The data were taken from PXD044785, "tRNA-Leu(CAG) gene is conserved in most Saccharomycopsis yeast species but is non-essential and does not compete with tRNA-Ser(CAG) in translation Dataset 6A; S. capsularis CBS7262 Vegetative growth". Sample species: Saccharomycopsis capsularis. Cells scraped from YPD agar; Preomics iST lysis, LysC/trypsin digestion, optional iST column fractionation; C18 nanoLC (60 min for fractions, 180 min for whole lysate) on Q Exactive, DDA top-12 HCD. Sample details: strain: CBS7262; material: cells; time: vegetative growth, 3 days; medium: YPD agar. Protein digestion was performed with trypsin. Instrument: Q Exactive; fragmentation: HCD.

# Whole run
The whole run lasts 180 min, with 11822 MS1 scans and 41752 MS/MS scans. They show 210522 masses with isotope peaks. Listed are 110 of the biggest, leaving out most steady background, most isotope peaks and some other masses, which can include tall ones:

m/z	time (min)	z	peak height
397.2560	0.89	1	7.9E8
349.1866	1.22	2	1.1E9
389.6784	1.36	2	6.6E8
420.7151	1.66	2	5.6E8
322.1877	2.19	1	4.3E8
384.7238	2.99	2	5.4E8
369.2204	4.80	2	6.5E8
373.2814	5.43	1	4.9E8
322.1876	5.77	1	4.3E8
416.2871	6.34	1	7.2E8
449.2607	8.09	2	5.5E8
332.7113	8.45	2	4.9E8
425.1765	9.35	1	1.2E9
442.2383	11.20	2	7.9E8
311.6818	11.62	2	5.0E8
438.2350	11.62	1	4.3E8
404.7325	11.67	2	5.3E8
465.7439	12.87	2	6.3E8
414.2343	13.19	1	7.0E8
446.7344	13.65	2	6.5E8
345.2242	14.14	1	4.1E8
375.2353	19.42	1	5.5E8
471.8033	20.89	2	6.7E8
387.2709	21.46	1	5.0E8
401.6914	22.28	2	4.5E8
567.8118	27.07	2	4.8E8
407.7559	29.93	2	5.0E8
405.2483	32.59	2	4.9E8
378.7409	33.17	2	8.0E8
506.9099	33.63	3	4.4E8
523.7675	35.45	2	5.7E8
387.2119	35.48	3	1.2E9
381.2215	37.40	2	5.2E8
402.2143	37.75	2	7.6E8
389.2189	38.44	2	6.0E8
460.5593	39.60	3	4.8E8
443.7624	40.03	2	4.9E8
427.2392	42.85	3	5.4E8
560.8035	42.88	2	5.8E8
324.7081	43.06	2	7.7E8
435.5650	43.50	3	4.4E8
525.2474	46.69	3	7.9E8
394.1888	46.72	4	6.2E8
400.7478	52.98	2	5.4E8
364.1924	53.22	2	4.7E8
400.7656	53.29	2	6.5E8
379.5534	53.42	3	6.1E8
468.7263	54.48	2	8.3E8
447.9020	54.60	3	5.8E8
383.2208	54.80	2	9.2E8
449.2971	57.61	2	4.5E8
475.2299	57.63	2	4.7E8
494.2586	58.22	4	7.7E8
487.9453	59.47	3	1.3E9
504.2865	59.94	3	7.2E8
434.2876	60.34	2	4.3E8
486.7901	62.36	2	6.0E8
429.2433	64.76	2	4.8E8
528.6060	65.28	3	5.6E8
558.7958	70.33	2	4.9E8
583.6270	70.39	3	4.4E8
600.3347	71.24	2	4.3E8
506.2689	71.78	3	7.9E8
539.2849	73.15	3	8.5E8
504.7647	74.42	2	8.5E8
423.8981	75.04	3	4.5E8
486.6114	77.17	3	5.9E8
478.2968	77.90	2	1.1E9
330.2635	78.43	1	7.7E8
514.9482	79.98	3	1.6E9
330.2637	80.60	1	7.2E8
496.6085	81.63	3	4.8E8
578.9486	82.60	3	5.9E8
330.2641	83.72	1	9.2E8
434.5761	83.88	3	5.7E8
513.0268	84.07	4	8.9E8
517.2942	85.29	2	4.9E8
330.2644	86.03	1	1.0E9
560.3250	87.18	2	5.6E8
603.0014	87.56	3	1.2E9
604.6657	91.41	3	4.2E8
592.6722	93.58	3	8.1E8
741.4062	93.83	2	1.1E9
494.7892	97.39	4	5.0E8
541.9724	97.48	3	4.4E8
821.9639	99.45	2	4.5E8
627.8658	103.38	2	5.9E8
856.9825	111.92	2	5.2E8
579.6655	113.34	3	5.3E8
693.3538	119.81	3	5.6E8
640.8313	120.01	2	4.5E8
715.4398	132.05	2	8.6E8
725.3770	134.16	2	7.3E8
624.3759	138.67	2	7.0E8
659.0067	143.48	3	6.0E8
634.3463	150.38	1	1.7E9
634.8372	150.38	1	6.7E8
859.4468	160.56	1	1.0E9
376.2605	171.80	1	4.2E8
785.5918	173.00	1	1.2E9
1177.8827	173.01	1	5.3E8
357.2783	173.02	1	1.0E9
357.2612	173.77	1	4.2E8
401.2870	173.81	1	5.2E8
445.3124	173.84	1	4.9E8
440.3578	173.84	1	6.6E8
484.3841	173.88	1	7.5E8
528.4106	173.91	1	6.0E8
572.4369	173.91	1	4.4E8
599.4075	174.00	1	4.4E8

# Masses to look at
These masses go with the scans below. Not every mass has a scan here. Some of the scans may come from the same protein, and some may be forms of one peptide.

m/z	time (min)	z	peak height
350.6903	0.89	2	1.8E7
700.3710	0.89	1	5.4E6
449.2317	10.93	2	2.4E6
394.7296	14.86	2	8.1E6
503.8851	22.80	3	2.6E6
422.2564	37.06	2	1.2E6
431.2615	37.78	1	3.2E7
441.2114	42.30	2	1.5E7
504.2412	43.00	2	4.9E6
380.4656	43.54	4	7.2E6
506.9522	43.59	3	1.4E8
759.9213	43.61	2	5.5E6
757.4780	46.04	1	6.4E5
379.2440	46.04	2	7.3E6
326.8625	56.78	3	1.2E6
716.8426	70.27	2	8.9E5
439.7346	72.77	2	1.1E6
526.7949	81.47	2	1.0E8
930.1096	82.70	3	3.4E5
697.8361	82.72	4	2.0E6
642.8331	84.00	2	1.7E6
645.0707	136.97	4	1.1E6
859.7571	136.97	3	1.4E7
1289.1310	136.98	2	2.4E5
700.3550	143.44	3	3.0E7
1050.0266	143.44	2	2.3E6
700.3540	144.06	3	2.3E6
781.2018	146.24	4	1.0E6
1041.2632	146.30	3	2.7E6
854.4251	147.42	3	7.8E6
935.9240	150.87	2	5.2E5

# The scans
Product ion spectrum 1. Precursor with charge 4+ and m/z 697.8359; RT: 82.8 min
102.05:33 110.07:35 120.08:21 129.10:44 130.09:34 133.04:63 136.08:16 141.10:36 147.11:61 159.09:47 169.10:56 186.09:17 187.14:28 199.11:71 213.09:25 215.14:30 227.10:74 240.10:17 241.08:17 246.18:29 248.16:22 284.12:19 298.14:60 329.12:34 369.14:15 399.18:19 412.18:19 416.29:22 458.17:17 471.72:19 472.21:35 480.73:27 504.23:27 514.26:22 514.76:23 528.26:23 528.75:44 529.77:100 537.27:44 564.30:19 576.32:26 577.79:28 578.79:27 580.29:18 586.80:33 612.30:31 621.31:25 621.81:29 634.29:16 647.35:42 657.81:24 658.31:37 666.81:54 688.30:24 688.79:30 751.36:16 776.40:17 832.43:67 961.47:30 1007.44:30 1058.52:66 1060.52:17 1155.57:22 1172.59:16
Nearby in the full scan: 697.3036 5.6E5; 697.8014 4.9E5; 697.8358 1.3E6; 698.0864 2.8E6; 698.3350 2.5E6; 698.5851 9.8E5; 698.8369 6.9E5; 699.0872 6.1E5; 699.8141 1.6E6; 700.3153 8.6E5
Top hit: QLHNSHWGLVC[+57.0215]PAETPEGQAC[+57.0215]GLVK
Probability: 99%
Runners-up: -
Labelled peaks:
| m/z | ion |
|---|---|
| 529.77 | y10 2+ |
| 227.10 | int. PE |
| 199.11 | int. TP |
| 832.43 | y8 |
| 1058.52 | y10 |
| 133.04 | immonium C(cam) |
| 147.11 | y1 |
| 298.14 | int. PAE |
| 169.10 | int. PA |
| 666.81 | b11 2+ |
| 159.09 | immonium W |
| 129.10 | y1-H2O |
| 537.27 | b9 2+ |
| 528.75 | b9-NH3 2+ |
| 647.35 | y6 |
| 658.31 | b11-NH3 2+ |
| 141.10 | int. PA-CO |
| 110.07 | immonium H |
| 472.21 | b8-NH3 2+ |
| 130.09 | y1-NH3 |
| 586.80 | b10 2+ |
| 102.05 | immonium E |
| 961.47 | y9 |
| 246.18 | y2 |
| 577.79 | b10-H2O 2+ |
| 480.73 | b8 2+ |
| 576.32 | y5 |
| 657.81 | b11-H2O 2+ |
| 528.26 | b9-H2O 2+ |
| 416.29 | y4 |
| 1155.57 | b10-NH3 |
| 284.12 | int. PEG |
| 399.18 | int. PAET |
| 412.18 | int. PEGQ |
| 471.72 | b8-H2O 2+ |
| 186.09 | int. GQ |
| 458.17 | int. C[+57.0215]PAE |
| 1172.59 | b10 |

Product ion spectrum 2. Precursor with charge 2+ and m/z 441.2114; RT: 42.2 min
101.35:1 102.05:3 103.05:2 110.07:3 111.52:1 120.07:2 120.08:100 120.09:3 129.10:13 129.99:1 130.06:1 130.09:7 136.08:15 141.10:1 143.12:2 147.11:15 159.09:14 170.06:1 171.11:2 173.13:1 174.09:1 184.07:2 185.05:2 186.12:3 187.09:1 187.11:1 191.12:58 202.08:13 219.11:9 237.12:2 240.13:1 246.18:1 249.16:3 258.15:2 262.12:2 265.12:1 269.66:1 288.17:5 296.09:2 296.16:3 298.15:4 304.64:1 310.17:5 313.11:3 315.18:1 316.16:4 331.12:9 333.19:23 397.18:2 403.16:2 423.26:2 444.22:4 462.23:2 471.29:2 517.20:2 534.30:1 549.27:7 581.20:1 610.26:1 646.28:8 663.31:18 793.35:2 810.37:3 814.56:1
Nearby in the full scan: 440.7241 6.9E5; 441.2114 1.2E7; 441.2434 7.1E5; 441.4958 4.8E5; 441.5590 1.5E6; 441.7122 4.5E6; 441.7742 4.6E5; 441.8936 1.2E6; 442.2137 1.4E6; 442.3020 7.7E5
Top hit: AFNSEWK
Probability: 99%
Runners-up: -
Labelled peaks:
| m/z | ion |
|---|---|
| 120.08 | immonium F |
| 191.12 | a2 |
| 333.19 | y2 |
| 663.31 | y5 |
| 147.11 | y1 |
| 159.09 | immonium W |
| 129.10 | y1-H2O |
| 202.08 | int. NS |
| 219.11 | b2 |
| 331.12 | int. NSE |
| 646.28 | y5-NH3 |
| 130.09 | y1-NH3 |
| 549.27 | y4 |
| 444.22 | y3-H2O |
| 316.16 | y2-NH3 |
| 313.11 | int. NSE-H2O |
| 102.05 | immonium E |
| 810.37 | y6 |
| 517.20 | int. NSEW |
| 262.12 | int. FN |
| 793.35 | y6-NH3 |
| 397.18 | y6-NH3 2+ |
| 184.07 | int. NS-H2O |
| 403.16 | b4-NH3 |
| 462.23 | y3 |
| 315.18 | y2-H2O |

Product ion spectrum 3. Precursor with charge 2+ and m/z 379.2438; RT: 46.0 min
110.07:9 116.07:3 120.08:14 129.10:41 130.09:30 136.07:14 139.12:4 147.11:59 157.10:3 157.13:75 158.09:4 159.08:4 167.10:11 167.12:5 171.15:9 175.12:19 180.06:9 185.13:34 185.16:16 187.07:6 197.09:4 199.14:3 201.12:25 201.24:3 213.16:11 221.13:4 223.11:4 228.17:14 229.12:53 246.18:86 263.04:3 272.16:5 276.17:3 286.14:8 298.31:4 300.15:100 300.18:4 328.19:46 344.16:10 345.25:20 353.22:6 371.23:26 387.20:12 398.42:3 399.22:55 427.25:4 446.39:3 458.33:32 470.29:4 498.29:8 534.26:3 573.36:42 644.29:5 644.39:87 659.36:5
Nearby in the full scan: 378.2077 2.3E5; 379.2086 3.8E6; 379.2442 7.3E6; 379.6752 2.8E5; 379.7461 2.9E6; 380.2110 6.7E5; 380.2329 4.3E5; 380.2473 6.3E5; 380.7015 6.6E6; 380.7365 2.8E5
Top hit: IADLVVK
Probability: 99%
Runners-up: -
Labelled peaks:
| m/z | ion |
|---|---|
| 300.15 | b3 |
| 644.39 | y6 |
| 246.18 | y2 |
| 157.13 | a2 |
| 147.11 | y1 |
| 399.22 | int. ADLV |
| 229.12 | int. DL |
| 328.19 | int. DLV |
| 573.36 | y5 |
| 129.10 | y1-H2O |
| 185.13 | b2 |
| 458.33 | y4 |
| 130.09 | y1-NH3 |
| 201.12 | int. DL-CO |
| 345.25 | y3 |
| 185.16 | int. LV-CO |
| 228.17 | y2-H2O |
| 213.16 | int. LV |
| 171.15 | int. VV-CO |
| 187.07 | int. AD |
| 272.16 | a3 |
| 167.12 | b2-H2O |
| 427.25 | int. DLVV |
| 159.08 | int. AD-CO |
| 199.14 | int. VV |

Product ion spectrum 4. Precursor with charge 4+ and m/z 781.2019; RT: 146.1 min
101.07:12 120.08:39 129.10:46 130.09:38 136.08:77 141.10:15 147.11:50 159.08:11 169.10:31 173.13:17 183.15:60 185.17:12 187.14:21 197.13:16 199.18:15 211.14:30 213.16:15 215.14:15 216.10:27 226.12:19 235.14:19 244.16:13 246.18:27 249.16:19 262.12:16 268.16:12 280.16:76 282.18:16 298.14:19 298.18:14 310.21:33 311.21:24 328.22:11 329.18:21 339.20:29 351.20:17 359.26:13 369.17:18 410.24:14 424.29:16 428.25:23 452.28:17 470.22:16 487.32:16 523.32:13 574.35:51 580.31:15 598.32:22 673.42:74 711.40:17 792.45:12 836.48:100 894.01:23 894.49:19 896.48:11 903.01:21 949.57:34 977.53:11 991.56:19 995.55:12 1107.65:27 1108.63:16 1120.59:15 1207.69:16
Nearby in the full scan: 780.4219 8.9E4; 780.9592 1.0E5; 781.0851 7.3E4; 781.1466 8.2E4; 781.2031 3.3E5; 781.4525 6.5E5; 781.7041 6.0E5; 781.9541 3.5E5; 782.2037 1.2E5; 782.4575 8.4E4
Top hit: IGPALATGNTVVLKPAEATPLSALYVSQLVK
Probability: 98%
Runners-up: -
Labelled peaks:
| m/z | ion |
|---|---|
| 836.48 | y7 |
| 136.08 | immonium Y |
| 280.16 | int. PLS-H2O |
| 673.42 | y6 |
| 183.15 | int. PL-CO |
| 574.35 | y5 |
| 147.11 | y1 |
| 129.10 | y1-H2O |
| 130.09 | y1-NH3 |
| 949.57 | y8 |
| 169.10 | int. PA |
| 211.14 | int. PL |
| 339.20 | b4 |
| 246.18 | y2 |
| 1107.65 | y10 |
| 216.10 | int. NT |
| 311.21 | a4 |
| 428.25 | int. VSQL |
| 894.01 | y17 2+ |
| 903.01 | b19 2+ |
| 329.18 | int. SQL |
| 226.12 | int. GPA |
| 298.14 | int. PAE |
| 894.49 | b19-NH3 2+ |
| 369.17 | int. PAEA |
| 452.28 | b5 |
| 424.29 | a5 |
| 470.22 | int. PAEAT |
| 487.32 | y4 |
| 282.18 | int. PAL |
| 141.10 | int. PA-CO |
| 213.16 | int. VL |
| 410.24 | y7-NH3 2+ |
| 298.18 | int. PLS |
| 244.16 | y4 2+ |
| 523.32 | b6 |
| 359.26 | y3 |
| 185.17 | int. VL-CO |
| 995.55 | b11 |
| 268.16 | b3 |
| 101.07 | immonium Q |
| 159.08 | int. TG |
| 977.53 | b11-H2O |
| 896.48 | b10 |

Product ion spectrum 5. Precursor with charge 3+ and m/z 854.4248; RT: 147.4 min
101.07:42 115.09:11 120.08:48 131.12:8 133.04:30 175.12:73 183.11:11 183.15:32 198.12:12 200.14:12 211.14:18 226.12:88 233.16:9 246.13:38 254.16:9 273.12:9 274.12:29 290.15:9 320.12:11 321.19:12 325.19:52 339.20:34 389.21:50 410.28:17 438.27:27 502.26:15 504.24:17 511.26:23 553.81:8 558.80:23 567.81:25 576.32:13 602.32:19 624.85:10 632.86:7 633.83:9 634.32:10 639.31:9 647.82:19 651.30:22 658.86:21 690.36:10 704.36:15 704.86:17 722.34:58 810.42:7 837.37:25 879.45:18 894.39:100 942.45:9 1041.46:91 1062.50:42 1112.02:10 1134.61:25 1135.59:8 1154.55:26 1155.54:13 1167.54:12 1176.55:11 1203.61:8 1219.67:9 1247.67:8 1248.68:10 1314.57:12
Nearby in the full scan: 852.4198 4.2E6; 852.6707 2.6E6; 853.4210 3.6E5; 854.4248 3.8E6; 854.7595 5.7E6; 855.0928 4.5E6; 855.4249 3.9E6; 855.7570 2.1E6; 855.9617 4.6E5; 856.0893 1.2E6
Top hit: LPQVPRPNMTIC[+57.0215]IFGDAFDVDR
Probability: 99%
Runners-up: -
Labelled peaks:
| m/z | ion |
|---|---|
| 894.39 | y8 |
| 1041.46 | y9 |
| 226.12 | int. PQ |
| 175.12 | y1 |
| 722.34 | y6 |
| 325.19 | int. PQV |
| 389.21 | y3 |
| 120.08 | immonium F |
| 1062.50 | y18 2+ |
| 101.07 | immonium Q |
| 246.13 | int. IC[+57.0215]-CO |
| 339.20 | b3 |
| 183.15 | a2 |
| 133.04 | immonium C(cam) |
| 274.12 | int. IC[+57.0215] |
| 438.27 | b4 |
| 1154.55 | y10 |
| 567.81 | b10 2+ |
| 837.37 | y7 |
| 1134.61 | b10 |
| 558.80 | b10-H2O 2+ |
| 651.30 | y5 |
| 211.14 | b2 |
| 704.86 | b12 2+ 13C |
| 410.28 | a4 |
| 504.24 | y4 |
| 704.36 | b12 2+ |
| 1314.57 | y11 |
| 198.12 | int. PQ-CO |
| 1167.54 | y20-NH3 2+ |
| 321.19 | b3-H2O |
| 320.12 | int. FGD |
| 1112.02 | y19 2+ |
| 1248.68 | b11 13C |
| 273.12 | y2-NH3 |
| 290.15 | y2 |
| 254.16 | int. PR |
| 1247.67 | b11 |

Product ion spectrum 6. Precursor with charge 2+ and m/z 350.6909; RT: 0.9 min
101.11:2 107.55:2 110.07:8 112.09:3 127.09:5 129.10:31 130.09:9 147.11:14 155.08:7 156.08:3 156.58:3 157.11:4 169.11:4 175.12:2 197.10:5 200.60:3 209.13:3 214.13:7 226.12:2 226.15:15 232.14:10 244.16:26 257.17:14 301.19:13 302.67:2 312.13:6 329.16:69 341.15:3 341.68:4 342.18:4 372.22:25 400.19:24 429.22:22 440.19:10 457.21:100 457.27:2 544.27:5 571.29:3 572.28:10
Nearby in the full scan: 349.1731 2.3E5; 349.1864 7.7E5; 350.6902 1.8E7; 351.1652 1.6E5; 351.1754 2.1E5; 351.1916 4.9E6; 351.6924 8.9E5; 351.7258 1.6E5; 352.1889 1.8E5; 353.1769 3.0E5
Top hit: RGDAGPK
Probability: 99%
Runners-up: -
Labelled peaks:
| m/z | ion |
|---|---|
| 457.21 | b5 |
| 329.16 | b3 |
| 129.10 | y1-H2O |
| 244.16 | y2 |
| 372.22 | y4 |
| 400.19 | b4 |
| 429.22 | a5 |
| 226.15 | y2-H2O |
| 147.11 | y1 |
| 301.19 | y3 |
| 440.19 | b5-NH3 |
| 130.09 | y1-NH3 |
| 214.13 | b2 |
| 155.08 | int. GP |
| 312.13 | b3-NH3 |
| 127.09 | int. GP-CO |
| 197.10 | b2-NH3 |
| 544.27 | y6 |
| 341.68 | precursor-H2O 2+ |
| 342.18 | precursor-NH3 2+ |
| 200.60 | b4 2+ |
| 112.09 | immonium R-NH3 |
| 226.12 | int. AGP |
| 101.11 | immonium K |

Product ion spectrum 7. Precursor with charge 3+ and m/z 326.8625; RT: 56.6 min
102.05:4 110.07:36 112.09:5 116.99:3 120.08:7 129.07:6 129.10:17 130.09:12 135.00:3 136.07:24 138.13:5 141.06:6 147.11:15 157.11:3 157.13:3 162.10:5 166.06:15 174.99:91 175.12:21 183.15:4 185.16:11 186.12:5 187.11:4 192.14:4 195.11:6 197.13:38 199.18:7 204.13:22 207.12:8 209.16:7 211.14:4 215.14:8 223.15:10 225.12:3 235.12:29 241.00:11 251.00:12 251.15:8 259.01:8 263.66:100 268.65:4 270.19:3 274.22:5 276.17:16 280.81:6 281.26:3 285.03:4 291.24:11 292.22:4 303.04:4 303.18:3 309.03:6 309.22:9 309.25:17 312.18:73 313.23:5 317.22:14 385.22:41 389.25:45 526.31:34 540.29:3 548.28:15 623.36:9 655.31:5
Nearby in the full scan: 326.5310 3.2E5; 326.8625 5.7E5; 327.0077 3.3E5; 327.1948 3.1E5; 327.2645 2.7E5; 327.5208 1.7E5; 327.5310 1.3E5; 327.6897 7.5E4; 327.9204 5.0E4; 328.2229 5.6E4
Top hit: ELLPHITR
Probability: 99%
Runners-up: -
Labelled peaks:
| m/z | ion |
|---|---|
| 263.66 | y4 2+ |
| 312.18 | y5 2+ |
| 389.25 | y3 |
| 110.07 | immonium H |
| 526.31 | y4 |
| 175.12 | y1 |
| 276.17 | y2 |
| 623.36 | y5 |
| 215.14 | a2 |
| 186.12 | y3-H2O 2+ |
| 112.09 | immonium R-NH3 |
| 102.05 | a1 |
| 225.12 | b2-H2O |
| 303.18 | y5-H2O 2+ |
| 157.11 | y1-H2O |

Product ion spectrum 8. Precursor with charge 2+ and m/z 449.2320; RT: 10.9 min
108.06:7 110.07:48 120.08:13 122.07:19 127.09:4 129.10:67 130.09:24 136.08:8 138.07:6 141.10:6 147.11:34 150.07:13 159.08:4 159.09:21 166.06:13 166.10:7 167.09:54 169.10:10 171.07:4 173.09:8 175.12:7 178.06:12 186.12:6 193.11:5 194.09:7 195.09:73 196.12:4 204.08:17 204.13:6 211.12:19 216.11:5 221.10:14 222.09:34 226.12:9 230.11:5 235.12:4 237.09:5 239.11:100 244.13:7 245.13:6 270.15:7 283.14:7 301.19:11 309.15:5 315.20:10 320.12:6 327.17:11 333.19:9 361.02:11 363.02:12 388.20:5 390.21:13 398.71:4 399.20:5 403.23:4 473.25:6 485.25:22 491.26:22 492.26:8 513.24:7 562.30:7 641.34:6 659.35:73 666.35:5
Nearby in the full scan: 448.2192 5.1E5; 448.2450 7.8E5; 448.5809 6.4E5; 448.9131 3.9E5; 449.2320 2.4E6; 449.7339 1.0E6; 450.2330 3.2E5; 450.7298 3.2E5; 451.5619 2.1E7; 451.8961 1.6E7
Top hit: THPATGWK
Probability: 99%
Runners-up: -
Labelled peaks:
| m/z | ion |
|---|---|
| 239.11 | b2 |
| 659.35 | y6 |
| 129.10 | y1-H2O |
| 110.07 | immonium H |
| 147.11 | y1 |
| 130.09 | y1-NH3 |
| 491.26 | y4 |
| 159.09 | immonium W |
| 211.12 | a2 |
| 221.10 | b2-H2O |
| 390.21 | y3 |
| 327.17 | int. PATG |
| 169.10 | int. PA |
| 333.19 | y2 |
| 173.09 | int. AT |
| 283.14 | b6 2+ |
| 562.30 | y5 |
| 513.24 | int. PATGW |
| 270.15 | int. PAT |
| 141.10 | int. PA-CO |
| 473.25 | y4-H2O |
| 641.34 | y6-H2O |
| 230.11 | int. ATG |
| 398.71 | y7 2+ |
| 235.12 | int. HP |

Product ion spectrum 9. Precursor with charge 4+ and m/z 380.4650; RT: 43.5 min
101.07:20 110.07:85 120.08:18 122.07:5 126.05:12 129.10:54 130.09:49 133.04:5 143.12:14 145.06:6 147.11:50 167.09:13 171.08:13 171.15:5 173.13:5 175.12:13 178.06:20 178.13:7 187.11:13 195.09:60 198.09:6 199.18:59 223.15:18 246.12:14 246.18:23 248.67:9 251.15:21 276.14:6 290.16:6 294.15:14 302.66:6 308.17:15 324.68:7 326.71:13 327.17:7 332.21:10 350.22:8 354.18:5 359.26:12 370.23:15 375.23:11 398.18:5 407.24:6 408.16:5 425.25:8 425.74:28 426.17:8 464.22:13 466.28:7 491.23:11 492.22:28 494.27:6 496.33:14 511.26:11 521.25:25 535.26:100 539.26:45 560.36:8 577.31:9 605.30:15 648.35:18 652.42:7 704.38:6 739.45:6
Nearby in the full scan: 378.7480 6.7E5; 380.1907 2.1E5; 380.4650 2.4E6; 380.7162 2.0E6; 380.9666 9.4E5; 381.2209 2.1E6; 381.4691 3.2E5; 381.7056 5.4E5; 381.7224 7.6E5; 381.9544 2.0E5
Top hit: GHLSSGLQSGVHIVK
Probability: 99%
Runners-up: -
Labelled peaks:
| m/z | ion |
|---|---|
| 110.07 | immonium H |
| 195.09 | b2 |
| 129.10 | y1-H2O |
| 147.11 | y1 |
| 130.09 | y1-NH3 |
| 539.26 | b6 |
| 425.74 | y8-NH3 2+ |
| 521.25 | b6-H2O |
| 246.18 | y2 |
| 251.15 | int. HL |
| 101.07 | immonium Q |
| 223.15 | int. HL-CO |
| 370.23 | y7 2+ |
| 308.17 | b3 |
| 496.33 | y4 |
| 294.15 | int. GVH |
| 167.09 | a2 |
| 464.22 | b5-H2O |
| 326.71 | y6 2+ |
| 359.26 | y3 |
| 511.26 | a6 |
| 248.67 | y4 2+ |
| 350.22 | int. VHI |
| 425.25 | y8-H2O 2+ |
| 652.42 | y6 |
| 145.06 | int. SG |
| 739.45 | y7 |
| 407.24 | int. GVHI |
| 290.16 | b3-H2O |

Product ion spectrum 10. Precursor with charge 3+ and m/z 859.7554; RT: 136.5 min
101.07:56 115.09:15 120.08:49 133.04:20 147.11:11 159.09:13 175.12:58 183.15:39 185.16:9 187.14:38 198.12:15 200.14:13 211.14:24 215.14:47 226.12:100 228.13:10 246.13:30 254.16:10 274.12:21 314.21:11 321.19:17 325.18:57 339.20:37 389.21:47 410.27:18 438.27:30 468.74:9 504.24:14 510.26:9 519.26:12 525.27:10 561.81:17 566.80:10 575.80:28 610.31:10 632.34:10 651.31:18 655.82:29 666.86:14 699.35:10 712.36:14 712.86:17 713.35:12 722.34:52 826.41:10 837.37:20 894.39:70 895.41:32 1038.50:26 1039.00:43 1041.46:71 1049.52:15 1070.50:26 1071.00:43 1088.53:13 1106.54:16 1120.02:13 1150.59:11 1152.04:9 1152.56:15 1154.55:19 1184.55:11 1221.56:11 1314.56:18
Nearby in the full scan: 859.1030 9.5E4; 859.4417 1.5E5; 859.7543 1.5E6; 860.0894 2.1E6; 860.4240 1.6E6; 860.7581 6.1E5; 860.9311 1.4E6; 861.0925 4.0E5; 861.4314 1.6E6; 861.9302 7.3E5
Compared with scan 5, this peptide measures about 15.99 Da heavier. The peaks in common include that scan's y4, y5, y6, y7, y8, y9, y10 and y11. Shifted by that mass, divided by the ion's charge: scan 5's b10 to 1150.59, b10 2+ to 575.80, b12 2+ to 712.36, y18 2+ to 1070.50.
Top hit: LPQVPRPNM[+15.9949]TIC[+57.0215]IFGDAFDVDR
Probability: 99%
Runners-up: -
Labelled peaks:
| m/z | ion |
|---|---|
| 226.12 | int. PQ |
| 1041.46 | y9 |
| 894.39 | y8 |
| 175.12 | y1 |
| 325.18 | int. PQV |
| 101.07 | immonium Q |
| 722.34 | y6 |
| 120.08 | immonium F |
| 215.14 | int. TI |
| 389.21 | y3 |
| 1039.00 | y18-CH4SO 2+ 13C |
| 1071.00 | y18 2+ 13C |
| 183.15 | a2 |
| 187.14 | int. TI-CO |
| 339.20 | b3 |
| 246.13 | int. IC[+57.0215]-CO |
| 438.27 | b4 |
| 575.80 | b10 2+ |
| 1070.50 | y18 2+ |
| 1038.50 | y18-CH4SO 2+ |
| 211.14 | b2 |
| 274.12 | int. IC[+57.0215] |
| 133.04 | immonium C(cam) |
| 837.37 | y7 |
| 1154.55 | y10 |
| 651.31 | y5 |
| 1314.56 | y11 |
| 410.27 | a4 |
| 321.19 | b3-H2O |
| 712.86 | b12 2+ 13C |
| 198.12 | int. PQ-CO |
| 712.36 | b12 2+ |
| 504.24 | y4 |
| 200.14 | int. QV-CO |
| 1150.59 | b10 |
| 566.80 | b10-H2O 2+ |
| 632.34 | b11 2+ |
| 228.13 | int. QV |
| 254.16 | int. PR |

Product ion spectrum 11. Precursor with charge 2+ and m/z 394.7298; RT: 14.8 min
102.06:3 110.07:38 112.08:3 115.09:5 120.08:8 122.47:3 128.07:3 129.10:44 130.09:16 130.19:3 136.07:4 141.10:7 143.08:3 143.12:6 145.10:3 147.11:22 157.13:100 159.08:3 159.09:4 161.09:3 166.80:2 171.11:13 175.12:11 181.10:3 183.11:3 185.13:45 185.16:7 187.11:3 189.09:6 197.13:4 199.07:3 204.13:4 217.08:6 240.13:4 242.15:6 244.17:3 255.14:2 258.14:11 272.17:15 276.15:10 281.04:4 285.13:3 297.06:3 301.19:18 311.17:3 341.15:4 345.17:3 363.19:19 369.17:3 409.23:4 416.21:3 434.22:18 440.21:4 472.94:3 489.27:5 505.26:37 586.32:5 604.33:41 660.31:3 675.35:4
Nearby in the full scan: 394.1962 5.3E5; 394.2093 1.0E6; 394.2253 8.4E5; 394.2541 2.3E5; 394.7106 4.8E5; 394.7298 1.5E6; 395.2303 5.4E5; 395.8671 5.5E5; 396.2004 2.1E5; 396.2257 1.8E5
Top hit: ALVAASEK
Probability: 99%
Runners-up: -
Labelled peaks:
| m/z | ion |
|---|---|
| 157.13 | a2 |
| 185.13 | b2 |
| 129.10 | y1-H2O |
| 604.33 | y6 |
| 505.26 | y5 |
| 147.11 | y1 |
| 363.19 | y3 |
| 434.22 | y4 |
| 130.09 | y1-NH3 |
| 171.11 | int. VA |
| 258.14 | y2-H2O |
| 276.15 | y2 |
| 143.12 | int. VA-CO |
| 189.09 | int. SE-CO |
| 217.08 | int. SE |
| 242.15 | int. VAA |
| 115.09 | int. AA-CO |
| 586.32 | y6-H2O |
| 199.07 | int. SE-H2O |
| 416.21 | y4-H2O |
| 143.08 | int. AA |
| 345.17 | y3-H2O |
| 159.08 | int. AS |
| 102.06 | immonium E |

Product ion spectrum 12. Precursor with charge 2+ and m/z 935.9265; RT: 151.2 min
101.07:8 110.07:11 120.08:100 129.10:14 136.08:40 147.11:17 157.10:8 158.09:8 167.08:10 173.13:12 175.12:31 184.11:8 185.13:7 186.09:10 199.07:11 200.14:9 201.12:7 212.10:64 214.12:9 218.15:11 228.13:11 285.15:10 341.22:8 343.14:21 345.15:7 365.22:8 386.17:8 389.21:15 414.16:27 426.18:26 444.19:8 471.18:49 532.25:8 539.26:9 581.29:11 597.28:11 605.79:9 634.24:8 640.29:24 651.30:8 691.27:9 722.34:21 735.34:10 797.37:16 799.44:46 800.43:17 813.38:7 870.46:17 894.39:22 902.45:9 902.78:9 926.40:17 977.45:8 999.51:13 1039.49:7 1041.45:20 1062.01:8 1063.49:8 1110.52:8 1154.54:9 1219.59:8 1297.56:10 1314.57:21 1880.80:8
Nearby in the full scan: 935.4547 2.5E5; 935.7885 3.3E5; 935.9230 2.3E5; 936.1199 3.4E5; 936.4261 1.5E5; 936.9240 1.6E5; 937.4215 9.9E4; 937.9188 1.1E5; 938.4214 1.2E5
Relative to scan 5, this peptide measures about 690.41 Da lighter. Shared peaks include that scan's y1, y3, y5, y6, y8, y9, y10 and y11. Moved by the same mass: that scan's b10 to 444.19 (b4 here).
Top hit: PNMTIC[+57.0215]IFGDAFDVDR
Probability: 99%
Runners-up: -
Labelled peaks:
| m/z | ion |
|---|---|
| 120.08 | immonium F |
| 212.10 | b2 |
| 175.12 | y1 |
| 426.18 | b4-H2O |
| 894.39 | y8 |
| 722.34 | y6 |
| 343.14 | b3 |
| 1314.57 | y11 |
| 1041.45 | y9 |
| 389.21 | y3 |
| 1297.56 | y11-NH3 |
| 539.26 | b5-H2O |
| 1154.54 | y10 |
| 651.30 | y5 |
| 444.19 | b4 |
| 158.09 | y1-NH3 |
| 977.45 | b8 |
| 184.11 | a2 |
| 813.38 | b7-NH3 |

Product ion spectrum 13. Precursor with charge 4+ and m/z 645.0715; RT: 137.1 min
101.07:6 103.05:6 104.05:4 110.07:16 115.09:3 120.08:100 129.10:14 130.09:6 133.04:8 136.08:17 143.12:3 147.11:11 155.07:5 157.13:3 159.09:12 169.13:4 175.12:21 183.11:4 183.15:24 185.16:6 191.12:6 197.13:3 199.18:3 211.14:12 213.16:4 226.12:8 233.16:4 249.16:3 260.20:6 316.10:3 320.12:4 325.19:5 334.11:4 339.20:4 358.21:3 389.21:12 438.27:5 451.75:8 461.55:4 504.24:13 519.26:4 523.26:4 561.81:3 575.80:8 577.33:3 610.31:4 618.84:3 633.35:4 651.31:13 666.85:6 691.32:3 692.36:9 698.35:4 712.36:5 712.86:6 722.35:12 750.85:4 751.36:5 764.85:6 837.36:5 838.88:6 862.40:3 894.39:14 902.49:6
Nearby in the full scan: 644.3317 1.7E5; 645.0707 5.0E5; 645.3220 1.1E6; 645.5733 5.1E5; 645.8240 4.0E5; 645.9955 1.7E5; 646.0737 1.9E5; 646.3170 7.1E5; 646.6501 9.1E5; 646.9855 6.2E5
The same neutral mass as scan 10, in a different charge state. Recurring here: scan 10's b12 2+, y1, y3, y4, y5, y6, y7 and y8.
Top hit: LPQVPRPNM[+15.9949]TIC[+57.0215]IFGDAFDVDR
Probability: 99%
Runners-up: -
Labelled peaks:
| m/z | ion |
|---|---|
| 120.08 | immonium F |
| 183.15 | a2 |
| 175.12 | y1 |
| 894.39 | y8 |
| 504.24 | y4 |
| 651.31 | y5 |
| 211.14 | b2 |
| 722.35 | y6 |
| 389.21 | y3 |
| 133.04 | immonium C(cam) |
| 575.80 | b10 2+ |
| 226.12 | int. PQ |
| 712.86 | b12 2+ 13C |
| 764.85 | y13 2+ |
| 101.07 | immonium Q |
| 712.36 | b12 2+ |
| 837.36 | y7 |
| 438.27 | b4 |
| 325.19 | int. PQV |
| 339.20 | b3 |
| 320.12 | int. FGD |
| 169.13 | int. VP-CO |
| 104.05 | immonium M |
| 197.13 | int. VP |

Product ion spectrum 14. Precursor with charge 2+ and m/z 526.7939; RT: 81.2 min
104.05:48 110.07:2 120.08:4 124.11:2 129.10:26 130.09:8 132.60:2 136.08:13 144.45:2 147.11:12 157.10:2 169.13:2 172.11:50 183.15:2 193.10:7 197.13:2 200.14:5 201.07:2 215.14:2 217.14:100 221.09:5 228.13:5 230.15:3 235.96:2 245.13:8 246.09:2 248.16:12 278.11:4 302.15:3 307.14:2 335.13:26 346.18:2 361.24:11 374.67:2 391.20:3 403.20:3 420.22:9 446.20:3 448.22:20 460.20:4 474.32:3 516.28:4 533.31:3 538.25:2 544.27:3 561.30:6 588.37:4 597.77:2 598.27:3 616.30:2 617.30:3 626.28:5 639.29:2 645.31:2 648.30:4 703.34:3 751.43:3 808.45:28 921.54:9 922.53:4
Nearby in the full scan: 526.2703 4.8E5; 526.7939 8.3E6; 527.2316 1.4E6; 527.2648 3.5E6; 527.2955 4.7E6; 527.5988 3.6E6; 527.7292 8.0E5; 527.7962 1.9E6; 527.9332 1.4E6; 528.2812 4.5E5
Top hit: MLGYNIITK
Probability: 99%
Runners-up: -
Labelled peaks:
| m/z | ion |
|---|---|
| 217.14 | a2 |
| 104.05 | immonium M |
| 808.45 | y7 |
| 335.13 | int. GYN |
| 129.10 | y1-H2O |
| 448.22 | int. LGYN |
| 136.08 | immonium Y |
| 248.16 | y2 |
| 147.11 | y1 |
| 361.24 | y3 |
| 921.54 | y8 |
| 130.09 | y1-NH3 |
| 245.13 | b2 |
| 193.10 | int. GY-CO |
| 221.09 | int. GY |
| 200.14 | int. NI-CO |
| 228.13 | int. NI |
| 588.37 | y5 |
| 278.11 | int. YN |
| 474.32 | y4 |
| 230.15 | y2-H2O |
| 751.43 | y6 |
| 302.15 | b3 |
| 391.20 | int. YNI |
| 215.14 | int. IT |
| 197.13 | int. IT-H2O |

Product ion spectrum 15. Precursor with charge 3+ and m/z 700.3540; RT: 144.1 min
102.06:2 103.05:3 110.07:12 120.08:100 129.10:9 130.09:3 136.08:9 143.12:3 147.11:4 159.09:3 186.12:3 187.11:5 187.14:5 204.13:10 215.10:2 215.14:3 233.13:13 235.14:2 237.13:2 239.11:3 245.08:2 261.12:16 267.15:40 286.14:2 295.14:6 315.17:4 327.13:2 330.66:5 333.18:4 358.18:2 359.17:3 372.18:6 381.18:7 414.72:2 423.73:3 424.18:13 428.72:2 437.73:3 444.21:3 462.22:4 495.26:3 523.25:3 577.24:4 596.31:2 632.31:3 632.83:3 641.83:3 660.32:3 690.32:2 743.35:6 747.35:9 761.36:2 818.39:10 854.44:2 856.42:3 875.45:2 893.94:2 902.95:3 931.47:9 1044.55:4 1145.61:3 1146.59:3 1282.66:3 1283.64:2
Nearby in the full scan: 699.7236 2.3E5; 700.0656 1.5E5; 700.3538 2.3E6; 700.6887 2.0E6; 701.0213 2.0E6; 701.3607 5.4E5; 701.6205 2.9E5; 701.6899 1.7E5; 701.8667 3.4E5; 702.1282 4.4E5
Top hit: FFPYYVHTIIAGLDEEGK
Probability: 99%
Runners-up: -
Labelled peaks:
| m/z | ion |
|---|---|
| 120.08 | immonium F |
| 267.15 | a2 |
| 261.12 | int. PY |
| 424.18 | int. PYY |
| 233.13 | int. PY-CO |
| 110.07 | immonium H |
| 204.13 | y2 |
| 818.39 | y8 |
| 747.35 | y7 |
| 931.47 | y9 |
| 129.10 | y1-H2O |
| 136.08 | immonium Y |
| 295.14 | b2 |
| 187.11 | y2-NH3 |
| 187.14 | int. TI-CO |
| 462.22 | y4 |
| 147.11 | y1 |
| 315.17 | y3-H2O |
| 1044.55 | y10 |
| 577.24 | y5 |
| 333.18 | y3 |
| 1145.61 | y11 |
| 632.83 | y12-H2O 2+ |
| 1282.66 | y12 |
| 660.32 | int. PYYVH |
| 239.11 | int. HT |
| 186.12 | y2-H2O |
| 444.21 | y4-H2O |
| 215.14 | int. TI |
| 902.95 | y16 2+ |
| 641.83 | y12 2+ |
| 130.09 | y1-NH3 |
| 523.25 | int. PYYV |
| 690.32 | y6 |
| 286.14 | int. GLD |
| 854.44 | y15 2+ |
| 761.36 | int. PYYVHT |
| 102.06 | immonium E |
| 245.08 | int. DE |
| 237.13 | int. VH |
| 893.94 | y16-H2O 2+ |
| 327.13 | int. YY |

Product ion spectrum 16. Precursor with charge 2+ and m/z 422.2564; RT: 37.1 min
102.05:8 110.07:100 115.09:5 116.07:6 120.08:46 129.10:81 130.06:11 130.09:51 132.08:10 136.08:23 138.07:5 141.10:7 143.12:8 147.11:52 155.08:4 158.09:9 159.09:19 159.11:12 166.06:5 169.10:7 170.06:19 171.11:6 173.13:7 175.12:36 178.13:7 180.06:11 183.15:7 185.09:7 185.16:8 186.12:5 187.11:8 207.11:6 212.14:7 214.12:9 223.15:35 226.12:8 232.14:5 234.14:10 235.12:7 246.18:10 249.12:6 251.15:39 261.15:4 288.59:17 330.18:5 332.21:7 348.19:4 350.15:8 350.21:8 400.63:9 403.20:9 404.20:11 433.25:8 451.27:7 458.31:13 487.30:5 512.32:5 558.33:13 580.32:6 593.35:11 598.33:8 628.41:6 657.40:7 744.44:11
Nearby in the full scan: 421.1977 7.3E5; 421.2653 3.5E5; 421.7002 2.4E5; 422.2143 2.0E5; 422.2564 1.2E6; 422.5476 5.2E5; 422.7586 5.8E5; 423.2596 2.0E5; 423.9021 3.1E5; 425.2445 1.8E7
Top hit: HLVTFVK
Probability: 99%
Runners-up: -
Labelled peaks:
| m/z | ion |
|---|---|
| 110.07 | immonium H |
| 129.10 | y1-H2O |
| 147.11 | y1 |
| 130.09 | y1-NH3 |
| 120.08 | immonium F |
| 251.15 | b2 |
| 223.15 | a2 |
| 246.18 | y2 |
| 433.25 | b4-H2O |
| 350.21 | b3 |
| 598.33 | b5 |
| 451.27 | b4 |
| 332.21 | b3-H2O |
| 580.32 | b5-H2O |
| 249.12 | int. TF |
| 330.18 | int. VTF-H2O |
| 348.19 | int. VTF |

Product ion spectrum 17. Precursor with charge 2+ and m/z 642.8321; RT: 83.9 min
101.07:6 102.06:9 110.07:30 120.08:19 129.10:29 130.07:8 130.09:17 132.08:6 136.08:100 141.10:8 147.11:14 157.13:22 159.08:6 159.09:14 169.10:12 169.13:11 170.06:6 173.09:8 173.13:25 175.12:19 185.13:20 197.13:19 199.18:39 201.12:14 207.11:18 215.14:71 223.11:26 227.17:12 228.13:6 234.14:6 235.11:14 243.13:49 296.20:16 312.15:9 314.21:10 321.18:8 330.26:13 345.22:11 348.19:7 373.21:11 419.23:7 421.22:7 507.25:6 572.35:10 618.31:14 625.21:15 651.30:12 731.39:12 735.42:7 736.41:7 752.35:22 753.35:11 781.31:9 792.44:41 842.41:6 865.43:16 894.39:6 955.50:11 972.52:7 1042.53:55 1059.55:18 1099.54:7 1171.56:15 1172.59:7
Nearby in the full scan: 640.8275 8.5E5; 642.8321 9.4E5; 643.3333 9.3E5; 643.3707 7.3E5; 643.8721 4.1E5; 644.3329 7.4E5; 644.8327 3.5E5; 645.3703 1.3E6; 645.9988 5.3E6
Top hit: IESYGYNIGLR
Probability: 99%
Runners-up: -
Labelled peaks:
| m/z | ion |
|---|---|
| 136.08 | immonium Y |
| 215.14 | a2 |
| 1042.53 | y9 |
| 243.13 | b2 |
| 792.44 | y7 |
| 175.12 | y1 |
| 1171.56 | y10 |
| 955.50 | y8 |
| 345.22 | y3 |
| 572.35 | y5 |
| 102.06 | immonium E |
| 312.15 | b3-H2O |
| 735.42 | y6 |

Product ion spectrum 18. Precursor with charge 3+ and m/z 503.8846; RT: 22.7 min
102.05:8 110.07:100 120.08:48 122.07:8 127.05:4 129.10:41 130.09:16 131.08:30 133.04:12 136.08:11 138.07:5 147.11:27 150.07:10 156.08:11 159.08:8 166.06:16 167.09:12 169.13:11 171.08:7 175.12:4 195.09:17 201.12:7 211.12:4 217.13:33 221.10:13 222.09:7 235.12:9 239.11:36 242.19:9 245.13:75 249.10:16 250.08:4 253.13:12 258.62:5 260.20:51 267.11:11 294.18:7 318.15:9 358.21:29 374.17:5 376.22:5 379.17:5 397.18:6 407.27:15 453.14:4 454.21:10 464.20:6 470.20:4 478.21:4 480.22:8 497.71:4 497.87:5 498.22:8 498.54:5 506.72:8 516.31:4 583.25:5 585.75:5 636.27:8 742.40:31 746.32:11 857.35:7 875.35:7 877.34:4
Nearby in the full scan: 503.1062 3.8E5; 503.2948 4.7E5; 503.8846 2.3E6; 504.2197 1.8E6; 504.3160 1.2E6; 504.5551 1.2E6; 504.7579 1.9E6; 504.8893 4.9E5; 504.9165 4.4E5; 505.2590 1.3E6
Top hit: THTSAHEYEC[+57.0215]FK
Probability: 99%
Runners-up: -
Labelled peaks:
| m/z | ion |
|---|---|
| 110.07 | immonium H |
| 120.08 | immonium F |
| 129.10 | y1-H2O |
| 239.11 | b2 |
| 147.11 | y1 |
| 130.09 | y1-NH3 |
| 221.10 | b2-H2O |
| 133.04 | immonium C(cam) |
| 746.32 | y5 |
| 136.08 | immonium Y |
| 454.21 | y3 |
| 318.15 | b6 2+ |
| 506.72 | y7 2+ |
| 102.05 | immonium E |
| 636.27 | y10 2+ |
| 498.22 | b5 |
| 480.22 | b5-H2O |
| 294.18 | y2 |
| 875.35 | y6 |
| 857.35 | y6-H2O |
| 464.20 | b8 2+ |
| 397.18 | int. HTSA |
| 583.25 | y4 |
| 497.87 | precursor-H2O 3+ |
| 585.75 | y9 2+ |
| 497.71 | y7-H2O 2+ |
| 470.20 | y11 3+ |
| 211.12 | a2 |

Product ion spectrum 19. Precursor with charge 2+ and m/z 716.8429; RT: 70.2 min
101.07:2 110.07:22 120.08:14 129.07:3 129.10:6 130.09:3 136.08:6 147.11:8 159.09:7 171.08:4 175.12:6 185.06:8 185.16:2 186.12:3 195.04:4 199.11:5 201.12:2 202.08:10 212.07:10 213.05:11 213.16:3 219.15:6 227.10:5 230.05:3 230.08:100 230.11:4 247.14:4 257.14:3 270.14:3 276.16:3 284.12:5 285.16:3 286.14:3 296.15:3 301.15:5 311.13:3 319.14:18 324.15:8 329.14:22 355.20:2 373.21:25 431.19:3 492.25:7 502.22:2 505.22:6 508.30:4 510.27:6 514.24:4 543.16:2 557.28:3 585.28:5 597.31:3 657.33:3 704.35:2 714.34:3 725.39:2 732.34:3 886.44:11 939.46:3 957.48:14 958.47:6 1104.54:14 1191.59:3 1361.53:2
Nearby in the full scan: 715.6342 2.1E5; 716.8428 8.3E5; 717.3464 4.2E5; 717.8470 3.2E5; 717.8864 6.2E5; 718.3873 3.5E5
Top hit: DNVFATQFHPEK
Probability: 99%
Runners-up: -
Labelled peaks:
| m/z | ion |
|---|---|
| 230.08 | b2 |
| 373.21 | y3 |
| 110.07 | immonium H |
| 329.14 | b3 |
| 1104.54 | y9 |
| 120.08 | immonium F |
| 957.48 | y8 |
| 886.44 | y7 |
| 213.05 | b2-NH3 |
| 212.07 | b2-H2O |
| 202.08 | a2 |
| 147.11 | y1 |
| 492.25 | y4-H2O |
| 129.10 | y1-H2O |
| 219.15 | int. VF-CO |
| 510.27 | y4 |
| 301.15 | a3 |
| 199.11 | int. PE-CO |
| 227.10 | int. PE |
| 247.14 | int. VF |
| 230.11 | int. TQ |
| 514.24 | int. TQFH |
| 311.13 | b3-H2O |
| 276.16 | y2 |
| 130.09 | y1-NH3 |
| 939.46 | y8-H2O |
| 657.33 | y5 |
| 101.07 | immonium Q |
| 355.20 | y3-H2O |

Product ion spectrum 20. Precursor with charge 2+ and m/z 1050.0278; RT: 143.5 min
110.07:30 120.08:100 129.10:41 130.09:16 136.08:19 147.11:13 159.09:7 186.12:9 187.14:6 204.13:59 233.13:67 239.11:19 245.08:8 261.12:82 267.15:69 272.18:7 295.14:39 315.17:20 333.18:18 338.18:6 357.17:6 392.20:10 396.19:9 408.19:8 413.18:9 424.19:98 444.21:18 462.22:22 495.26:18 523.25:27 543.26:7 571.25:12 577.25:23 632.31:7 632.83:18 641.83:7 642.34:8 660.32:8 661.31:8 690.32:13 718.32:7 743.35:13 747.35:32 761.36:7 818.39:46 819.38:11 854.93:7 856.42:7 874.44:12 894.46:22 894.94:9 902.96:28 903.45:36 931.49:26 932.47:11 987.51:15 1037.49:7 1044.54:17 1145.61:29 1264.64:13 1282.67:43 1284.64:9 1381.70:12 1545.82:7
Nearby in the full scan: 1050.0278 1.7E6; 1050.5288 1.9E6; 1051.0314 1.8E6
The same neutral mass as scan 15, at another charge. Recurring here: scan 15's y7, y8, y9, y10, y11, y12, y12 2+ and y16 2+.
Top hit: FFPYYVHTIIAGLDEEGK
Probability: 99%
Runners-up: -
Labelled peaks:
| m/z | ion |
|---|---|
| 120.08 | immonium F |
| 424.19 | int. PYY |
| 261.12 | int. PY |
| 267.15 | a2 |
| 233.13 | int. PY-CO |
| 204.13 | y2 |
| 818.39 | y8 |
| 1282.67 | y12 |
| 129.10 | y1-H2O |
| 295.14 | b2 |
| 903.45 | y16 2+ 13C |
| 747.35 | y7 |
| 110.07 | immonium H |
| 1145.61 | y11 |
| 902.96 | y16 2+ |
| 523.25 | int. PYYV |
| 931.49 | y9 |
| 577.25 | y5 |
| 894.46 | y16-NH3 2+ |
| 462.22 | y4 |
| 315.17 | y3-H2O |
| 239.11 | int. HT |
| 136.08 | immonium Y |
| 444.21 | y4-H2O |
| 333.18 | y3 |
| 632.83 | y12-H2O 2+ |
| 1044.54 | y10 |
| 130.09 | y1-NH3 |
| 147.11 | y1 |
| 1264.64 | y12-H2O |
| 690.32 | y6 |
| 571.25 | int. FPYY |
| 392.20 | b3 |
| 186.12 | y2-H2O |
| 642.34 | y12 2+ 13C |
| 660.32 | int. PYYVH |
| 245.08 | int. DE |
| 408.19 | int. FPY |
| 761.36 | int. PYYVHT |
| 1037.49 | b8-H2O |
| 641.83 | y12 2+ |
| 718.32 | b5 |
| 338.18 | int. VHT |

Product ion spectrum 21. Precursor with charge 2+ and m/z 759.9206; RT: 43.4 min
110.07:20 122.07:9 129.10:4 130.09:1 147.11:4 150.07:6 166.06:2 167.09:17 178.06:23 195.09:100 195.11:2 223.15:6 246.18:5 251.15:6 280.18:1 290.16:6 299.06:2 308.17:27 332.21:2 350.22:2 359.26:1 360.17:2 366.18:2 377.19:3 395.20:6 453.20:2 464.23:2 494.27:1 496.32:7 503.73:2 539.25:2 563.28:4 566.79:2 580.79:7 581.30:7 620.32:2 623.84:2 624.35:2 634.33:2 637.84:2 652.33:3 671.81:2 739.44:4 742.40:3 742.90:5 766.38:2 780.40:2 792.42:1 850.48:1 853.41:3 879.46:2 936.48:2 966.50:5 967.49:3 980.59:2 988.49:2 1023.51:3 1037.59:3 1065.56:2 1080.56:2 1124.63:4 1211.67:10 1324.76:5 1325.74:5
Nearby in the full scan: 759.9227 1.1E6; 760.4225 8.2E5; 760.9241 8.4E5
Same neutral mass as scan 9, at another charge and at about the same time. Recurring here: that scan's b2, b3, b6, y1, y2, y3, y4 and y7.
Top hit: GHLSSGLQSGVHIVK
Probability: 99%
Runners-up: -
Labelled peaks:
| m/z | ion |
|---|---|
| 195.09 | b2 |
| 308.17 | b3 |
| 110.07 | immonium H |
| 167.09 | a2 |
| 1211.67 | y12 |
| 581.30 | b12 2+ 13C |
| 580.79 | b12 2+ |
| 496.32 | y4 |
| 290.16 | b3-H2O |
| 251.15 | int. HL |
| 223.15 | int. HL-CO |
| 395.20 | b4 |
| 1324.76 | y13 |
| 246.18 | y2 |
| 147.11 | y1 |
| 129.10 | y1-H2O |
| 1124.63 | y11 |
| 739.44 | y7 |
| 1037.59 | y10 |
| 652.33 | b7 |
| 1023.51 | b11 |
| 377.19 | b4-H2O |
| 624.35 | a7 |
| 350.22 | int. VHI |
| 980.59 | y9 |
| 634.33 | b7-H2O |
| 539.25 | b6 |
| 780.40 | b8 |
| 464.23 | b5-H2O |
| 850.48 | y8-NH3 |
| 130.09 | y1-NH3 |
| 359.26 | y3 |
| 280.18 | a3 |

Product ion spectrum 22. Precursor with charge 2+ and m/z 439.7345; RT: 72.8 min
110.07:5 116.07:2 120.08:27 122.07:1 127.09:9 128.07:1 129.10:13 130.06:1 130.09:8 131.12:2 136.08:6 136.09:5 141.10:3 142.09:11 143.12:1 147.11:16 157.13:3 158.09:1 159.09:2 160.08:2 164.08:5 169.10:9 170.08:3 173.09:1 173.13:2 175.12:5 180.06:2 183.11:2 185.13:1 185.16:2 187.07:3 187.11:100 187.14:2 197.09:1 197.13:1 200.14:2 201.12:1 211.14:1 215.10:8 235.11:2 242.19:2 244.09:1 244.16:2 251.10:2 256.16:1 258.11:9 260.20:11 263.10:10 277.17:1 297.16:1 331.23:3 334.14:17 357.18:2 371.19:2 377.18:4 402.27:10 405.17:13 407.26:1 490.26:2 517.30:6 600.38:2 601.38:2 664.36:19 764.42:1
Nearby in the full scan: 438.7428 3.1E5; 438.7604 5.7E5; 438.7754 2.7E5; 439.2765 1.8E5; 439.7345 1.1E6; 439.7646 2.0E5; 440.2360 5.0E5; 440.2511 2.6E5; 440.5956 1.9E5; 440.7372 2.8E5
Top hit: DVFDAAIK
Probability: 95%
Runners-up: -
Labelled peaks:
| m/z | ion |
|---|---|
| 187.11 | a2 |
| 120.08 | immonium F |
| 664.36 | y6 |
| 334.14 | int. FDA |
| 147.11 | y1 |
| 405.17 | int. FDAA |
| 129.10 | y1-H2O |
| 260.20 | y2 |
| 263.10 | int. FD |
| 402.27 | y4 |
| 258.11 | int. DAA |
| 130.09 | y1-NH3 |
| 215.10 | b2 |
| 517.30 | y5 |
| 331.23 | y3 |
| 157.13 | int. AI-CO |
| 235.11 | int. FD-CO |
| 371.19 | int. DAAI |
| 242.19 | y2-H2O |
| 197.09 | b2-H2O |
| 256.16 | int. AAI |
| 185.13 | int. AI |

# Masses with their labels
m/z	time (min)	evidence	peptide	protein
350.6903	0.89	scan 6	RGDAGPK	PAN2
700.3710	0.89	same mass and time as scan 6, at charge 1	RGDAGPK	PAN2
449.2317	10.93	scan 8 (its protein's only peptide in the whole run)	THPATGWK	Sulfonate dioxygenase (A0AAV5QEY1) (rests on one peptide)
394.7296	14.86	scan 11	ALVAASEK	Ssz1 protein (A0AAV5QRT9)
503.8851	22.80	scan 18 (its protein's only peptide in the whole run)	THTSAHEYEC[+57.0215]FK	Phenylalanine--tRNA ligase, mitochondrial (A0AAV5QMQ2) (rests on one peptide)
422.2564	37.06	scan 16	HLVTFVK	PAN2
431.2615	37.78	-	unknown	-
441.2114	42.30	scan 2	AFNSEWK	Aldehyde dehydrogenase (NAD(P)(+)) (A0AAV5QTT3)
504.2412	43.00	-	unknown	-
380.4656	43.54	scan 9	GHLSSGLQSGVHIVK	Succinate--CoA ligase [ADP-forming] subunit beta, mitochondrial (A0AAV5QIG4)
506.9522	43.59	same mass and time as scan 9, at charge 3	GHLSSGLQSGVHIVK	Succinate--CoA ligase [ADP-forming] subunit beta, mitochondrial (A0AAV5QIG4)
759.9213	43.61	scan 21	GHLSSGLQSGVHIVK	Succinate--CoA ligase [ADP-forming] subunit beta, mitochondrial (A0AAV5QIG4)
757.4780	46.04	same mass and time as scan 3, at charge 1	IADLVVK	Ssz1 protein (A0AAV5QRT9)
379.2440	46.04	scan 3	IADLVVK	Ssz1 protein (A0AAV5QRT9)
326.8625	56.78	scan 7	ELLPHITR	DNA-directed RNA polymerase subunit beta (I6ZVJ0)
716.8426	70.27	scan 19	DNVFATQFHPEK	Imidazole glycerol phosphate synthase hisHF (A0AAV5QLP2)
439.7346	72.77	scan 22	DVFDAAIK	Rho family GTPase (A0AAV5QQU8)
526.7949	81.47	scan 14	MLGYNIITK	Succinate--CoA ligase [ADP-forming] subunit beta, mitochondrial (A0AAV5QIG4)
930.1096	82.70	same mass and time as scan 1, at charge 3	QLHNSHWGLVC[+57.0215]PAETPEGQAC[+57.0215]GLVK	DNA-directed RNA polymerase subunit beta (I6ZVJ0)
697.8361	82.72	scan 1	QLHNSHWGLVC[+57.0215]PAETPEGQAC[+57.0215]GLVK	DNA-directed RNA polymerase subunit beta (I6ZVJ0)
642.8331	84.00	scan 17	IESYGYNIGLR	Trs33 protein (A0AAV5QVB3)
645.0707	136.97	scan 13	LPQVPRPNM[+15.9949]TIC[+57.0215]IFGDAFDVDR	Ribosomal protein (A0AAV5QQF4)
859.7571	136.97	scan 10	LPQVPRPNM[+15.9949]TIC[+57.0215]IFGDAFDVDR	Ribosomal protein (A0AAV5QQF4)
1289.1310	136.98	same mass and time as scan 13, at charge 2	LPQVPRPNM[+15.9949]TIC[+57.0215]IFGDAFDVDR	Ribosomal protein (A0AAV5QQF4)
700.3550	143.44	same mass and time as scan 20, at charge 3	FFPYYVHTIIAGLDEEGK	Proteasome core particle subunit beta 6 (A0AAV5QJ92)
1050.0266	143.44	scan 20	FFPYYVHTIIAGLDEEGK	Proteasome core particle subunit beta 6 (A0AAV5QJ92)
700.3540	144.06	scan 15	FFPYYVHTIIAGLDEEGK	Proteasome core particle subunit beta 6 (A0AAV5QJ92)
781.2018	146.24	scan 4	IGPALATGNTVVLKPAEATPLSALYVSQLVK	Aldehyde dehydrogenase (NAD(P)(+)) (A0AAV5QTT3)
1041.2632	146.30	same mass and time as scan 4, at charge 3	IGPALATGNTVVLKPAEATPLSALYVSQLVK	Aldehyde dehydrogenase (NAD(P)(+)) (A0AAV5QTT3)
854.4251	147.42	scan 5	LPQVPRPNMTIC[+57.0215]IFGDAFDVDR	Ribosomal protein (A0AAV5QQF4)
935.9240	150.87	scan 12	PNMTIC[+57.0215]IFGDAFDVDR	Ribosomal protein (A0AAV5QQF4)

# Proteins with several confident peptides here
- Scans 1 and 7: 2 peptides of DNA-directed RNA polymerase subunit beta (I6ZVJ0, Saccharomycopsis capsularis). These scans cover residues 49-56 and 203-227 of its 773 residues.
- Scans 2 and 4: 2 peptides of Aldehyde dehydrogenase (NAD(P)(+)) (DASC09_052760, A0AAV5QTT3, Saccharomycopsis crataegensis). These scans cover residues 97-103 and 204-234 of its 524 residues.
- Scans 3 and 11: 2 peptides of Ssz1 protein (DASC09_049550, A0AAV5QRT9, Saccharomycopsis crataegensis). These scans cover residues 155-162 and 500-506 of its 544 residues.
- Scans 5, 10, 12 and 13: 2 peptides of Ribosomal protein (DASC09_042810, A0AAV5QQF4, Saccharomycopsis crataegensis). These scans cover residues 55-76 of its 217 residues.
- Scans 6 and 16: 2 peptides of PAN2-PAN3 deadenylation complex catalytic subunit PAN2 (PAN2, A0AAV5QS55, Saccharomycopsis crataegensis). These scans cover residues 999-1005 and 1142-1148 of its 1310 residues.
- Scans 9, 14 and 21: 2 peptides of Succinate--CoA ligase [ADP-forming] subunit beta, mitochondrial (DASC09_016000, A0AAV5QIG4, Saccharomycopsis crataegensis). These scans cover residues 81-95 and 107-115 of its 432 residues.